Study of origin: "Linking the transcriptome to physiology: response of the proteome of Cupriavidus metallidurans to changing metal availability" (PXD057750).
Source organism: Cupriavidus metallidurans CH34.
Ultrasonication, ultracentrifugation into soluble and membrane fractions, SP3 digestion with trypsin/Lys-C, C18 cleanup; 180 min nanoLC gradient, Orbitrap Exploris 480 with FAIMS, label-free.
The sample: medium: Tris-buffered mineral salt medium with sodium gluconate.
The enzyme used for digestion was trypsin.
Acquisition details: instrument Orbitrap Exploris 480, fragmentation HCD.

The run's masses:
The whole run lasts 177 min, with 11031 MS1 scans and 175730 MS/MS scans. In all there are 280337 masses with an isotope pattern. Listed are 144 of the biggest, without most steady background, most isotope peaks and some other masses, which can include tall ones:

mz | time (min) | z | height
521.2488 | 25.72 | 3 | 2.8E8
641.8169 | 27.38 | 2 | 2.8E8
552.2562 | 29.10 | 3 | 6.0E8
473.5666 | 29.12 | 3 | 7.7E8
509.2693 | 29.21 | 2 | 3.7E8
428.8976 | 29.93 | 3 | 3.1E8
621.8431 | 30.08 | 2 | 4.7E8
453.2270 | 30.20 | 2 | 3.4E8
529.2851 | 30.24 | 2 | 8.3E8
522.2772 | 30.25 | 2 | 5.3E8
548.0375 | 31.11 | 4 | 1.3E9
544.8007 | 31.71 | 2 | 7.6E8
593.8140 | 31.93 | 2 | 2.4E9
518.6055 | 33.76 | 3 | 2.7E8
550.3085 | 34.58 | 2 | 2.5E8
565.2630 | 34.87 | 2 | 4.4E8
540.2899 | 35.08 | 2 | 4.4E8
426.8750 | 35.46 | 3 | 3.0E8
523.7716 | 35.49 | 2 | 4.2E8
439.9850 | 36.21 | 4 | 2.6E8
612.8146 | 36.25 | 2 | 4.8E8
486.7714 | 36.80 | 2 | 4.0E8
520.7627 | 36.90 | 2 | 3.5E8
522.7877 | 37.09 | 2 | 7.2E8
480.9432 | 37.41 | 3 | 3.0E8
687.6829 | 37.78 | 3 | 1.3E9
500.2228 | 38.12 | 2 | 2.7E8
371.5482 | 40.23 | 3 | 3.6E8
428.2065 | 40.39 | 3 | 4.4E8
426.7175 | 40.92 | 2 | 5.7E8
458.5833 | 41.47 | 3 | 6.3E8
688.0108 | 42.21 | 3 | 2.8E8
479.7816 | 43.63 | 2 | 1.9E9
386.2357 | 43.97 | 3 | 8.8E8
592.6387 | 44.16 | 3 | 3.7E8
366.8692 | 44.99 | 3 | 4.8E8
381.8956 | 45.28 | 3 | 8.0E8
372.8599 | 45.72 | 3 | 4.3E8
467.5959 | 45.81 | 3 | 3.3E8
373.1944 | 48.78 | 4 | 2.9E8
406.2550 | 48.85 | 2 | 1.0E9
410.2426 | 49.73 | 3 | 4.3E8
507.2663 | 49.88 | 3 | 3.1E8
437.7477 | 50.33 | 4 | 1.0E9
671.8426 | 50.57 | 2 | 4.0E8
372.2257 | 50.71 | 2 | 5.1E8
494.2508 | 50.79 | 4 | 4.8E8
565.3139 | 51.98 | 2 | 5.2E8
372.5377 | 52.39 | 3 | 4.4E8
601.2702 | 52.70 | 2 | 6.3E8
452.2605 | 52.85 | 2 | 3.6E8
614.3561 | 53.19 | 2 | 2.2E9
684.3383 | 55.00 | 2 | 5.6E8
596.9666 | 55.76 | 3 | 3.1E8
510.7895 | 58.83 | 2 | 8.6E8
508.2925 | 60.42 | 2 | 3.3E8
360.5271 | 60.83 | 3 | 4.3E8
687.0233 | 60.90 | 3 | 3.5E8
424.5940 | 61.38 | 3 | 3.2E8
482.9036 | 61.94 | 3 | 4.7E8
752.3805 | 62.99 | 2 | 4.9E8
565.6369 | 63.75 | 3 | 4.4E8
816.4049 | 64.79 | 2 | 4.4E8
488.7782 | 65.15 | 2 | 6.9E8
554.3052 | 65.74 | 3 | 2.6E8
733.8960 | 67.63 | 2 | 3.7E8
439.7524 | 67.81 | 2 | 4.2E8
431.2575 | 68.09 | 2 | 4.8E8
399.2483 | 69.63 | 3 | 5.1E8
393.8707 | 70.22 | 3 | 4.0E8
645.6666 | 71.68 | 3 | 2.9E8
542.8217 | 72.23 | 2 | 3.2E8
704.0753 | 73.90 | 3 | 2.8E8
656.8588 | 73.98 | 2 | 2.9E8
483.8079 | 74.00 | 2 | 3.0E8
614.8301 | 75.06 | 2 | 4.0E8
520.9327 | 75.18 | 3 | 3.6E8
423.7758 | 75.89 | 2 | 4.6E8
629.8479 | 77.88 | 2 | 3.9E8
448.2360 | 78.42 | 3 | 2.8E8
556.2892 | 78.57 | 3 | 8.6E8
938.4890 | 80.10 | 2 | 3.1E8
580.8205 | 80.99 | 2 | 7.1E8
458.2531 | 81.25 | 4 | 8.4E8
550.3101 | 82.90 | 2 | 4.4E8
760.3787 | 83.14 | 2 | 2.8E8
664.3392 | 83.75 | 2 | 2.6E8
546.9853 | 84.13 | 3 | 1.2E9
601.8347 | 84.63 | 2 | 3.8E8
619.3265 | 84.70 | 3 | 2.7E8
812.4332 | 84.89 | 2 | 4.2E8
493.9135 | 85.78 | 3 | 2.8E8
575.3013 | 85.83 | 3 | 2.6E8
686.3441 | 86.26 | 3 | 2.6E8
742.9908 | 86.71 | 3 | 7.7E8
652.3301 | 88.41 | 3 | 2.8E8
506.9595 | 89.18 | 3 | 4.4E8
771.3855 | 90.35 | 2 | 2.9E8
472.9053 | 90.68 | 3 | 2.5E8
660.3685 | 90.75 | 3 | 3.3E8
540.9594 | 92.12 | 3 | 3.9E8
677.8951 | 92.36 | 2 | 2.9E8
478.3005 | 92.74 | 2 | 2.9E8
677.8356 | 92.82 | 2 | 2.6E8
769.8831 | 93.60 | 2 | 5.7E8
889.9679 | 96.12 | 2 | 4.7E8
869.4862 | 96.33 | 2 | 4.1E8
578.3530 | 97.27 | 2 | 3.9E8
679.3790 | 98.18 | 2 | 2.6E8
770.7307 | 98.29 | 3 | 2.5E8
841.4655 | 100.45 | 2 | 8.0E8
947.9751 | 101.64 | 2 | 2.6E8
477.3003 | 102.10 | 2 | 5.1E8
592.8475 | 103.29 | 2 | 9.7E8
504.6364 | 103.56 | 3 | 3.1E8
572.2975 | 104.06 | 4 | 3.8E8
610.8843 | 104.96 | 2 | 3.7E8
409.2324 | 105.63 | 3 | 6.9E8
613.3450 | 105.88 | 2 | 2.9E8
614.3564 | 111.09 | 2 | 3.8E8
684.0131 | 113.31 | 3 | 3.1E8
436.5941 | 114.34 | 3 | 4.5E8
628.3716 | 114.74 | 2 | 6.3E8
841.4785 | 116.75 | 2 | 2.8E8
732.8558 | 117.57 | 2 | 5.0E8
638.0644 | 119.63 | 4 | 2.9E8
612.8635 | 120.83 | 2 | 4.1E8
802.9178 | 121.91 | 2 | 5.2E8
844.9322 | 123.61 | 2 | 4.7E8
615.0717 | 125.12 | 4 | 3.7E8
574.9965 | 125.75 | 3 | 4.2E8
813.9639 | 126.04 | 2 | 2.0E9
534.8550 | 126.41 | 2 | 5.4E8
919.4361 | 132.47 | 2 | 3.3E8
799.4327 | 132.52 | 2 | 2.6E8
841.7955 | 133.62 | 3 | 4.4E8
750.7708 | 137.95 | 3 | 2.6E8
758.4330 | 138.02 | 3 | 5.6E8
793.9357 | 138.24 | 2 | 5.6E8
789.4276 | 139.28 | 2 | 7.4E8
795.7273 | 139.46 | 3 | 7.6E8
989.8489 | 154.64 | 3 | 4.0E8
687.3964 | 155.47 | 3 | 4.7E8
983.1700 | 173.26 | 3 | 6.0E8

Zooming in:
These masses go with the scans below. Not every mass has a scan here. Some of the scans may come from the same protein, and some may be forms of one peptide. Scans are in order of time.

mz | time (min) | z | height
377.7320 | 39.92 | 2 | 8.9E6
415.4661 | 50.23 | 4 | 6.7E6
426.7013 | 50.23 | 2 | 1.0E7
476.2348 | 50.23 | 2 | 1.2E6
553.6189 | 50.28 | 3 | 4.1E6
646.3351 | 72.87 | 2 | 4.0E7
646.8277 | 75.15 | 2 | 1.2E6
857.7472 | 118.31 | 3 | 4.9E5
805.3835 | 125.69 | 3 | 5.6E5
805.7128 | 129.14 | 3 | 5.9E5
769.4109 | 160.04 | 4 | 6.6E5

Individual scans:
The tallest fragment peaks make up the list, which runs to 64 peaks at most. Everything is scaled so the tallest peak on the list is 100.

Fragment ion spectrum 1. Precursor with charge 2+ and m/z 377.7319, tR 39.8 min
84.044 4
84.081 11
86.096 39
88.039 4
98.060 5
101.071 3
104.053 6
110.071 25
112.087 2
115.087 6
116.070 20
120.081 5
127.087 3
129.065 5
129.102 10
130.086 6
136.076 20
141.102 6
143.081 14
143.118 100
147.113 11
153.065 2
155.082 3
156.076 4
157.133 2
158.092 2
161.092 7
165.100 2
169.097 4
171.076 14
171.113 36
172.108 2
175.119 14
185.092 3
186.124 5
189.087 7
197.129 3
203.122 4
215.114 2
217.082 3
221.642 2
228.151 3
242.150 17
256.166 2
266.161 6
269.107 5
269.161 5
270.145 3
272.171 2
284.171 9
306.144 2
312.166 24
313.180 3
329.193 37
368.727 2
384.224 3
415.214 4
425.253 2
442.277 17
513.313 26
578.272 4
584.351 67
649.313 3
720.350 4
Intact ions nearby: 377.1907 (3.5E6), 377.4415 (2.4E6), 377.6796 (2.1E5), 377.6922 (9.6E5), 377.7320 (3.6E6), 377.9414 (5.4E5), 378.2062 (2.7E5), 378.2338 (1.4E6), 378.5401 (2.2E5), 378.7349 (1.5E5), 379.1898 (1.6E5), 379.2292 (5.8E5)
Sequence: GIAALPGR (99%)
From: Hydroxypyruvate isomerase (hyi1, Q1LMA8)
Annotated peaks: 86.096 imm. L/I, 112.087 imm. R-NH3, 115.087 int. AA-CO, 127.087 int. PG-CO, 143.081 int. AA, 143.118 a_2, 155.082 int. PG, 158.092 y_1-NH3, 171.113 b_2, 175.119 y_1, 215.114 y_2-NH3, 221.642 y_4++, 242.150 b_3, 256.166 int. IAA, 312.166 y_3-NH3, 329.193 y_3, 368.727 precursor-H2O++, 425.253 y_4-NH3, 442.277 y_4, 513.313 y_5, 584.351 y_6

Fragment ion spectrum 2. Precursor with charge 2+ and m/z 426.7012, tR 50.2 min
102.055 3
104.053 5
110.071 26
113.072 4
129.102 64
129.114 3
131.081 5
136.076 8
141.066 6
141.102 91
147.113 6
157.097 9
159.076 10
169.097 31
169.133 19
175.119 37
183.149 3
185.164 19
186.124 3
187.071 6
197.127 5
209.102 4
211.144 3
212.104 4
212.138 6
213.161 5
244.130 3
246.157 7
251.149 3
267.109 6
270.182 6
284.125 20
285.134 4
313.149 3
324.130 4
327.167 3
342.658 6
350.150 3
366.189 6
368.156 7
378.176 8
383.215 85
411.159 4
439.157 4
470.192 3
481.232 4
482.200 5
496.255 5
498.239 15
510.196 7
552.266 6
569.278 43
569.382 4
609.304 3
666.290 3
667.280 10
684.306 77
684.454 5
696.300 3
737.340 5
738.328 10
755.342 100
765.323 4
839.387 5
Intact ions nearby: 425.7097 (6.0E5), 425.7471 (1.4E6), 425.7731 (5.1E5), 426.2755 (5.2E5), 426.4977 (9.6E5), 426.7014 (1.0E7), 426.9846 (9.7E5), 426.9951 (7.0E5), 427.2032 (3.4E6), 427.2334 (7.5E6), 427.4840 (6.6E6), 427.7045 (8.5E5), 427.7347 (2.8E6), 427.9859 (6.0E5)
Sequence: PADADHAR (99%)
From: Hydroxypyruvate isomerase (hyi1, Q1LMA8)
Annotated peaks: 110.071 imm. H, 129.114 imm. R, 141.102 a_2, 159.076 int. AD-CO, 169.097 b_2, 175.119 y_1, 187.071 int. AD, 209.102 int. HA, 246.157 y_2, 284.125 b_3, 324.130 int. ADH, 342.658 y_6++, 366.189 y_3-NH3, 378.176 y_7++, 383.215 y_3, 439.157 int. DADH, 470.192 b_5, 498.239 y_4, 569.278 y_5, 666.290 y_6-H2O, 667.280 y_6-NH3, 684.306 y_6, 737.340 y_7-H2O, 738.328 y_7-NH3, 755.342 y_7

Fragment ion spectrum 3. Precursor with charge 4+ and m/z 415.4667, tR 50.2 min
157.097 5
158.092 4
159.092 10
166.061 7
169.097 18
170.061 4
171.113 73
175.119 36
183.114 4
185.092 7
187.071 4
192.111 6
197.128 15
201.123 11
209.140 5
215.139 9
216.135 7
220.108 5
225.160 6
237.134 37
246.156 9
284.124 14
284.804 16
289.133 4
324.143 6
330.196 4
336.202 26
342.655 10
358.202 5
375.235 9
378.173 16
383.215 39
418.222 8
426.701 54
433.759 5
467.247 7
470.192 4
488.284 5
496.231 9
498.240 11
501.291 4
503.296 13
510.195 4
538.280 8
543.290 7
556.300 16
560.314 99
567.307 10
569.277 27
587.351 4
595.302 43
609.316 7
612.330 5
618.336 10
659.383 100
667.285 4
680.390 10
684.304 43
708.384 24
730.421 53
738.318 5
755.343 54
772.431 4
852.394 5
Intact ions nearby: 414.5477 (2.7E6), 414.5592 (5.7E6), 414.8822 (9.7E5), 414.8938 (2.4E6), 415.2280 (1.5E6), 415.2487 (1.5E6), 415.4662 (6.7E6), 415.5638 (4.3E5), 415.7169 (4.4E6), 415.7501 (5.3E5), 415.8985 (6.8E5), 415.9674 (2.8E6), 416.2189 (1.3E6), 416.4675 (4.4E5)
Against scan 2, the neutral mass is about 806.45 Da heavier. The two peak together, so the shorter may have broken off the longer in the ion source. Recurring here: scan 2's y_2, y_3, y_4, y_5, y_6, y_6++, y_7 and y_7++.
Sequence: VHVMAGIVPADADHAR (99%)
From: Hydroxypyruvate isomerase (hyi1, Q1LMA8)
Annotated peaks: 158.092 y_1-NH3, 169.097 int. PA, 171.113 int. GI, 175.119 y_1, 187.071 int. AD, 192.111 y_3++, 197.128 int. VP, 209.140 a_2, 237.134 b_2, 246.156 y_2, 284.124 int. PAD, 284.804 y_8+++, 336.202 b_3, 342.655 y_6++, 378.173 y_7++, 383.215 y_3, 426.701 y_8++, 467.247 b_4, 498.240 y_4, 538.280 b_5, 567.307 a_6, 569.277 y_5, 595.302 b_6, 680.390 a_7, 684.304 y_6, 708.384 b_7, 738.318 y_7-NH3, 755.343 y_7, 852.394 y_8

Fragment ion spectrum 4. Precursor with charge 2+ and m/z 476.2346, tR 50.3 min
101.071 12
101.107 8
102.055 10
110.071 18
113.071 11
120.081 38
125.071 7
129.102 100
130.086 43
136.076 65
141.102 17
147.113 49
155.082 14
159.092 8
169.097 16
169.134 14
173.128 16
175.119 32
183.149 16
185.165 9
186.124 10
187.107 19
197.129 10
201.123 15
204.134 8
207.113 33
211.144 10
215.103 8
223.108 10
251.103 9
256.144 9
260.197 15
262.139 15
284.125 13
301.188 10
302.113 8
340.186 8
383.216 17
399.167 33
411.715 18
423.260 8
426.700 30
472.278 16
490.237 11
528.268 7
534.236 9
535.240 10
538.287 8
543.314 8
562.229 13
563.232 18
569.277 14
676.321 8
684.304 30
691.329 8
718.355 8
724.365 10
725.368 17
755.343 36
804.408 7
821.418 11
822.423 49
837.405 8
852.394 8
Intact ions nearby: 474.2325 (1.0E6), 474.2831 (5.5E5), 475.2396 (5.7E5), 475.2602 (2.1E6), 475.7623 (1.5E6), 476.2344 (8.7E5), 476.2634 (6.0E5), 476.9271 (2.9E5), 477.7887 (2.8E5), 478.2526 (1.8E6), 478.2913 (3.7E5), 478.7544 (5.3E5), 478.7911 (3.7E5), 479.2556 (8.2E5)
Compared with scan 2, the neutral mass is about 99.07 Da heavier. The two peak together, so the shorter may have broken off the longer in the ion source. Recurring here: scan 2's y_1, y_3, y_5, y_6 and y_7.
Sequence: VPADADHAR (99%)
From: Hydroxypyruvate isomerase (hyi1, Q1LMA8)
Annotated peaks: 110.071 imm. H, 169.134 a_2, 175.119 y_1, 197.129 b_2, 383.216 y_3, 426.700 y_8++, 569.277 y_5, 684.304 y_6, 755.343 y_7, 852.394 y_8

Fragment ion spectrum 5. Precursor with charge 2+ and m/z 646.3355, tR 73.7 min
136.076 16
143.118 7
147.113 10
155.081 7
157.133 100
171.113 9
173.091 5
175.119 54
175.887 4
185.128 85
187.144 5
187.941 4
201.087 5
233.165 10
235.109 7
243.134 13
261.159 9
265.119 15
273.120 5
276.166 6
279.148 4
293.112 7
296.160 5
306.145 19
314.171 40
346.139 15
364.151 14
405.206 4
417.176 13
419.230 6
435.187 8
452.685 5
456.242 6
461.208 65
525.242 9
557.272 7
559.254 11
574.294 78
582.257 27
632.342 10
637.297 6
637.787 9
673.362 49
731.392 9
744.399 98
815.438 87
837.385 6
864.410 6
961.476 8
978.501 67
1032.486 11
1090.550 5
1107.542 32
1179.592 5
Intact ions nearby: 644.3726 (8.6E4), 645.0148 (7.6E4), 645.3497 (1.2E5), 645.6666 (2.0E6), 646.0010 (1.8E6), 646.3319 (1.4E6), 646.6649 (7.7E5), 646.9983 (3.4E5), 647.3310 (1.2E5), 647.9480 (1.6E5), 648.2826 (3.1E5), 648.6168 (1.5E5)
Sequence: ALEYAAVLGNDR (99%)
From: Hydroxypyruvate isomerase (hyi1, Q1LMA8)
Annotated peaks: 136.076 imm. Y, 143.118 int. AV-CO, 157.133 a_2, 171.113 int. AV, 175.119 y_1, 185.128 b_2, 235.109 int. YA, 243.134 int. LE, 265.119 int. EY-CO, 273.120 y_2-NH3, 293.112 int. EY, 296.160 b_3-H2O, 306.145 int. YAA, 314.171 b_3, 346.139 int. EYA-H2O, 364.151 int. EYA, 435.187 int. EYAA, 461.208 y_4, 557.272 y_5-NH3, 574.294 y_5, 673.362 y_6, 744.399 y_7, 815.438 y_8, 961.476 y_9-NH3, 978.501 y_9, 1107.542 y_10

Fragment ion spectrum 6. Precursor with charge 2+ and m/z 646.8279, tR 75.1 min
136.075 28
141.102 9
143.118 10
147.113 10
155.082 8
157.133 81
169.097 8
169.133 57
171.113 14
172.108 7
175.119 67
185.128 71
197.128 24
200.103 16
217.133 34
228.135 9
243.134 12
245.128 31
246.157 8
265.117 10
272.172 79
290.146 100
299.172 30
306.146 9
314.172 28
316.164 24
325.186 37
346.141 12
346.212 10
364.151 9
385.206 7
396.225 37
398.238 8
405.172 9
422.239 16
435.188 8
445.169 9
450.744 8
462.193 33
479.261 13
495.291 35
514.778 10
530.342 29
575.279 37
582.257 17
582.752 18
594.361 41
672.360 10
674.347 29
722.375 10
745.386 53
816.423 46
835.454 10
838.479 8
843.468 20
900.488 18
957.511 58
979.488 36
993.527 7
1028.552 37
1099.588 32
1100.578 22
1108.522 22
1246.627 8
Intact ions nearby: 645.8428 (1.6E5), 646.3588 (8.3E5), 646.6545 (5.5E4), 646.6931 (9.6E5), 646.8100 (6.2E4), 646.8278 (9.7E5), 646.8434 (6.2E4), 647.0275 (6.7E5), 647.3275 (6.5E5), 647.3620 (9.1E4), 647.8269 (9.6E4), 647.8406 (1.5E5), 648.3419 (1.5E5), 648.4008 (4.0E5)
Relative to scan 5, this peptide measures about 0.98 Da heavier. The peaks in common include scan 5's b_2, b_3 and y_1. Moved by the same mass: scan 5's y_4 to 462.193, y_5 to 575.279, y_6 to 674.347, y_7 to 745.386, y_8 to 816.423.
Sequence: ALEYAAVLGN[Deamidated]DR (99%)
From: Hydroxypyruvate isomerase (hyi1, Q1LMA8)
Annotated peaks: 136.075 imm. Y, 143.118 int. AV-CO, 157.133 a_2, 171.113 int. AV, 175.119 y_1, 185.128 b_2, 243.134 int. LE, 290.146 y_2, 306.146 int. YAA, 314.172 b_3, 346.141 int. EYA-H2O, 364.151 int. EYA, 385.206 int. VLGN[Deamidated], 405.172 y_3, 435.188 int. EYAA, 445.169 y_4-NH3, 462.193 y_4, 575.279 y_5, 674.347 y_6, 745.386 y_7, 816.423 y_8, 979.488 y_9, 1108.522 y_10

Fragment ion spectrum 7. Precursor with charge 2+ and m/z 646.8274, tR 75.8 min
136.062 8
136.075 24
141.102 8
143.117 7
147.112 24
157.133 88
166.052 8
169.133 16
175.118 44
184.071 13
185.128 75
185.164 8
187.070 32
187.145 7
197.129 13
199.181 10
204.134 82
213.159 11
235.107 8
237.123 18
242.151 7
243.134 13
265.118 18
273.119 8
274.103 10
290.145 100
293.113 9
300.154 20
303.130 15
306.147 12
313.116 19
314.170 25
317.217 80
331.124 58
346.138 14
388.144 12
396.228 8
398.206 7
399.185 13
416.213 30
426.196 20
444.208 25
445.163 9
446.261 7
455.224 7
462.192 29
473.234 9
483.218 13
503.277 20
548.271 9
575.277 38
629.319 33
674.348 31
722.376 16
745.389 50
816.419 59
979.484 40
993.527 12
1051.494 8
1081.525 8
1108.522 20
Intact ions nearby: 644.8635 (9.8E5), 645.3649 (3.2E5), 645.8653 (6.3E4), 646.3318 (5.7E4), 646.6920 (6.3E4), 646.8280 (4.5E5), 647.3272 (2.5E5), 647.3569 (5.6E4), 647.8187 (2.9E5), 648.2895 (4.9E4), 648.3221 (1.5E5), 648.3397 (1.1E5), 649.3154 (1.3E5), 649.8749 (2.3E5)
Same precursor as scan 6. Shared peaks include scan 6's y_2, y_4, y_5, y_6, y_7, y_8, y_9 and y_10.
Sequence: ALEYAAVLGN[Deamidated]DR (99%)
From: Hydroxypyruvate isomerase (hyi1, Q1LMA8)
Annotated peaks: 136.075 imm. Y, 157.133 a_2, 175.118 y_1, 185.128 b_2, 185.164 int. VL-CO, 213.159 int. VL, 235.107 int. YA, 242.151 int. AAV, 243.134 int. LE, 265.118 int. EY-CO, 273.119 y_2-NH3, 290.145 y_2, 293.113 int. EY, 314.170 b_3, 388.144 y_3-NH3, 445.163 y_4-NH3, 462.192 y_4, 548.271 b_5, 575.277 y_5, 674.348 y_6, 745.389 y_7, 816.419 y_8, 979.484 y_9, 1108.522 y_10

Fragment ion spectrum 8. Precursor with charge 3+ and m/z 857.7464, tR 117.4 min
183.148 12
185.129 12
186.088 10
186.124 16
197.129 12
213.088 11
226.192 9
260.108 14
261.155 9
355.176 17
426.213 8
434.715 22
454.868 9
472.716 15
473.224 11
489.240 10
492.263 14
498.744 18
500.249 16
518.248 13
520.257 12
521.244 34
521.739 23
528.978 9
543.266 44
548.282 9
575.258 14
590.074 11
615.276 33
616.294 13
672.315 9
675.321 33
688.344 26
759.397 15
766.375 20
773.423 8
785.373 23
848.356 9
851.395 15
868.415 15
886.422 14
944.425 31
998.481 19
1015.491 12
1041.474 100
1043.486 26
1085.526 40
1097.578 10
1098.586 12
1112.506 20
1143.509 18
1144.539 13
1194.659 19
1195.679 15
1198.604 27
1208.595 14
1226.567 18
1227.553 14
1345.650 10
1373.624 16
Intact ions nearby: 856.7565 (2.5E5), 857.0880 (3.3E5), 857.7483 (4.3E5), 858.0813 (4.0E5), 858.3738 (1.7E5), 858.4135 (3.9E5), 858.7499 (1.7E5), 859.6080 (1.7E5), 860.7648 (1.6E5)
Sequence: RLDDN[Deamidated]GLTQALFNAPPGDWGAGER (98%)
From: Hydroxypyruvate isomerase (hyi1, Q1LMA8)
Annotated peaks: 185.129 int. AL, 186.088 int. NA, 434.715 b_8-H2O++, 472.716 y_9++, 489.240 y_5, 498.744 b_9-H2O++, 500.249 b_4, 521.244 y_10++, 543.266 b_10++, 615.276 b_5, 675.321 y_6, 785.373 b_7, 868.415 b_8-H2O, 886.422 b_8, 944.425 y_9, 1041.474 y_10, 1085.526 b_10, 1112.506 y_11, 1198.604 b_11, 1226.567 y_12, 1345.650 b_12, 1373.624 y_13

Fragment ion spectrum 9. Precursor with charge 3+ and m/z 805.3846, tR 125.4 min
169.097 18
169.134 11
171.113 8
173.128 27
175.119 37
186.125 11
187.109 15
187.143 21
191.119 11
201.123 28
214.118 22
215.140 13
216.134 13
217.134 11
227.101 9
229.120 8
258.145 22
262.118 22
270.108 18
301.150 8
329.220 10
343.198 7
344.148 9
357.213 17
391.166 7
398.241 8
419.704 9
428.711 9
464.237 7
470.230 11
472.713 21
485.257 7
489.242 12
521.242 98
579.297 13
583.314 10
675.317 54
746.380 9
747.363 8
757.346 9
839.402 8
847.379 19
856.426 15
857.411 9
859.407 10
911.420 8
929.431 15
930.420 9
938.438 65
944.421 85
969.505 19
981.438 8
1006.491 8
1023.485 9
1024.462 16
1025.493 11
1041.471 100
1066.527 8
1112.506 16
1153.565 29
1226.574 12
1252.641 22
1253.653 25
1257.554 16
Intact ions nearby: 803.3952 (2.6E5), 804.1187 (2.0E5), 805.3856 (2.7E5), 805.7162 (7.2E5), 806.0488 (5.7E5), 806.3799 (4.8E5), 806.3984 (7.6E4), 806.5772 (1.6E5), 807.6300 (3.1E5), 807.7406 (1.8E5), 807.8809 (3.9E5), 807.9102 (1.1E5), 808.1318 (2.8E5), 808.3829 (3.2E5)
Compared with scan 8, this peptide measures about 157.09 Da lighter. Recurring here: that scan's y_5, y_6, y_9, y_9++, y_10, y_10++, y_11 and y_12.
Sequence: LDDNGLTQALFNAPPGDWGAGER (99%)
From: Hydroxypyruvate isomerase (hyi1, Q1LMA8)
Annotated peaks: 169.097 int. AP, 171.113 int. GL, 175.119 y_1, 187.143 int. LT-CO, 201.123 a_2, 215.140 int. LT, 229.120 b_2, 262.118 int. FN, 270.108 int. PGD, 301.150 int. TQA, 343.198 int. LTQ, 344.148 b_3, 472.713 y_9++, 489.242 y_5, 521.242 y_10++, 675.317 y_6, 839.402 b_8-H2O, 847.379 y_8, 857.411 b_8, 911.420 b_9-NH3, 944.421 y_9, 1024.462 y_10-NH3, 1041.471 y_10, 1112.506 y_11, 1226.574 y_12

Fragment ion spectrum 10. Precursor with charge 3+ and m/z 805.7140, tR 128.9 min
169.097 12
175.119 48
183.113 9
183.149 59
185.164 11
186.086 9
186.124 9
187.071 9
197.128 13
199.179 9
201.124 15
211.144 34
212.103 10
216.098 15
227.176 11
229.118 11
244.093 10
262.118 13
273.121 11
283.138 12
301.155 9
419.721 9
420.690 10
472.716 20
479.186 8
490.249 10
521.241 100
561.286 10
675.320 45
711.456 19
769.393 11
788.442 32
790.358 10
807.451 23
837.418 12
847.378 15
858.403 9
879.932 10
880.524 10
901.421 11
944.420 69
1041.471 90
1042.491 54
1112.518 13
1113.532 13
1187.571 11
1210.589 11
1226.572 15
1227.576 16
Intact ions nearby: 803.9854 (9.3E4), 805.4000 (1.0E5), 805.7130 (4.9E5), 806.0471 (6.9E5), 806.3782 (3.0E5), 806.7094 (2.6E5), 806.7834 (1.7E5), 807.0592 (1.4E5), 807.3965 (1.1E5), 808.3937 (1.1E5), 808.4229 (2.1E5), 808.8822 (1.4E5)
Relative to scan 9, the neutral mass is about 0.99 Da heavier. Shared peaks include scan 9's y_6, y_8, y_9, y_9++, y_10, y_10++, y_11 and y_12.
Sequence: LDDN[Deamidated]GLTQALFNAPPGDWGAGER (80%)
From: Hydroxypyruvate isomerase (hyi1, Q1LMA8), if the peptide is right
Annotated peaks: 169.097 int. AP, 175.119 y_1, 186.086 int. NA, 187.071 int. GE, 201.124 a_2, 229.118 b_2, 262.118 int. FN, 283.138 int. NAP, 472.716 y_9++, 521.241 y_10++, 675.320 y_6, 790.358 y_7, 847.378 y_8, 944.420 y_9, 1041.471 y_10, 1042.491 b_10, 1112.518 y_11, 1226.572 y_12, 1227.576 y_12 iso1

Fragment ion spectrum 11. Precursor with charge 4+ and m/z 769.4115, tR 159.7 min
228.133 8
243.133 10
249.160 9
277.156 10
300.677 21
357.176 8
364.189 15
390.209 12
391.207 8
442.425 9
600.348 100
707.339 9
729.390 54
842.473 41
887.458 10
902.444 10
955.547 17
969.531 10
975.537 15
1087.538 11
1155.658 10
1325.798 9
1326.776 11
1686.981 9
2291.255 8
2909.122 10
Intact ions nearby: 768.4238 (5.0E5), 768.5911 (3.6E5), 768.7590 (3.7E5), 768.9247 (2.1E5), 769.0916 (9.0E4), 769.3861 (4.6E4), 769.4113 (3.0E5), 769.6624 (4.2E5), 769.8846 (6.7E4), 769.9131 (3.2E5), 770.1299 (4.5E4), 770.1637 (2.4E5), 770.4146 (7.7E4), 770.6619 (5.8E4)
Sequence: SIYLENLAYASASAASHGITVLIEPINTR (90%)
From: Hydroxypyruvate isomerase (hyi1, Q1LMA8)
Annotated peaks: 228.133 int. NL, 243.133 int. LE, 249.160 int. IY-CO, 277.156 int. IY, 300.677 y_5++, 357.176 int. LEN, 364.189 b_3, 390.209 y_3, 600.348 y_5, 729.390 y_6, 842.473 y_7, 887.458 b_8-NH3, 955.547 y_8

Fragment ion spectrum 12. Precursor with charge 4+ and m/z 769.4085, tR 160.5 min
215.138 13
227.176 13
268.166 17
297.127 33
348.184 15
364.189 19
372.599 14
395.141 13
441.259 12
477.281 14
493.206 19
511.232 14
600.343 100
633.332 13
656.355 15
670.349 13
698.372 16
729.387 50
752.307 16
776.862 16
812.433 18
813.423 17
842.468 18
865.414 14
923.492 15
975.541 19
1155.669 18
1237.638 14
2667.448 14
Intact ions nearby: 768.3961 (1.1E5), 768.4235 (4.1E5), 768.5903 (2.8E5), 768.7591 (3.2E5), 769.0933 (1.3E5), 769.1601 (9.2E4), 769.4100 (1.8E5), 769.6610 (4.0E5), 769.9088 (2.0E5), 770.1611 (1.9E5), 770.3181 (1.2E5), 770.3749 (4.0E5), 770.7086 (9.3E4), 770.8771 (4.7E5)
The same precursor as scan 11. Shared peaks include that scan's b_3, y_5, y_6 and y_7.
Sequence: SIYLENLAYASASAASHGITVLIEPINTR (60%)
From: Hydroxypyruvate isomerase (hyi1, Q1LMA8), if the peptide is right
Annotated peaks: 364.189 b_3, 600.343 y_5, 729.387 y_6, 842.468 y_7, 1155.669 y_10

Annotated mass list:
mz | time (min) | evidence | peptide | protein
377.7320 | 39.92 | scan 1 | GIAALPGR | hyi1
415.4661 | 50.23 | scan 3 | VHVMAGIVPADADHAR | hyi1
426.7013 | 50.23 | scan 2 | PADADHAR | hyi1
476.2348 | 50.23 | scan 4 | VPADADHAR | hyi1
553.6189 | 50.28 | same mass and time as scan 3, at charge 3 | VHVMAGIVPADADHAR | hyi1
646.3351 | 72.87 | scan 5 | ALEYAAVLGNDR | hyi1
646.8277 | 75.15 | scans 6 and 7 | ALEYAAVLGN[Deamidated]DR | hyi1
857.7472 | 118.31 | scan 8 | RLDDN[Deamidated]GLTQALFNAPPGDWGAGER | hyi1
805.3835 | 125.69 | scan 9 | LDDNGLTQALFNAPPGDWGAGER | hyi1
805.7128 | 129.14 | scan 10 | LDDN[Deamidated]GLTQALFNAPPGDWGAGER (uncertain) | hyi1, if the peptide is right
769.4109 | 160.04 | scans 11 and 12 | SIYLENLAYASASAASHGITVLIEPINTR | hyi1

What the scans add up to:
- Scans 1, 2, 3, 4, 5, 6, 7, 8, 9 and 11: 8 peptides of Hydroxypyruvate isomerase (hyi1, Q1LMA8). These scans cover residues 48-79, 90-117 and 120-148 of its 260 residues. Scans 10 and 12 may belong here too.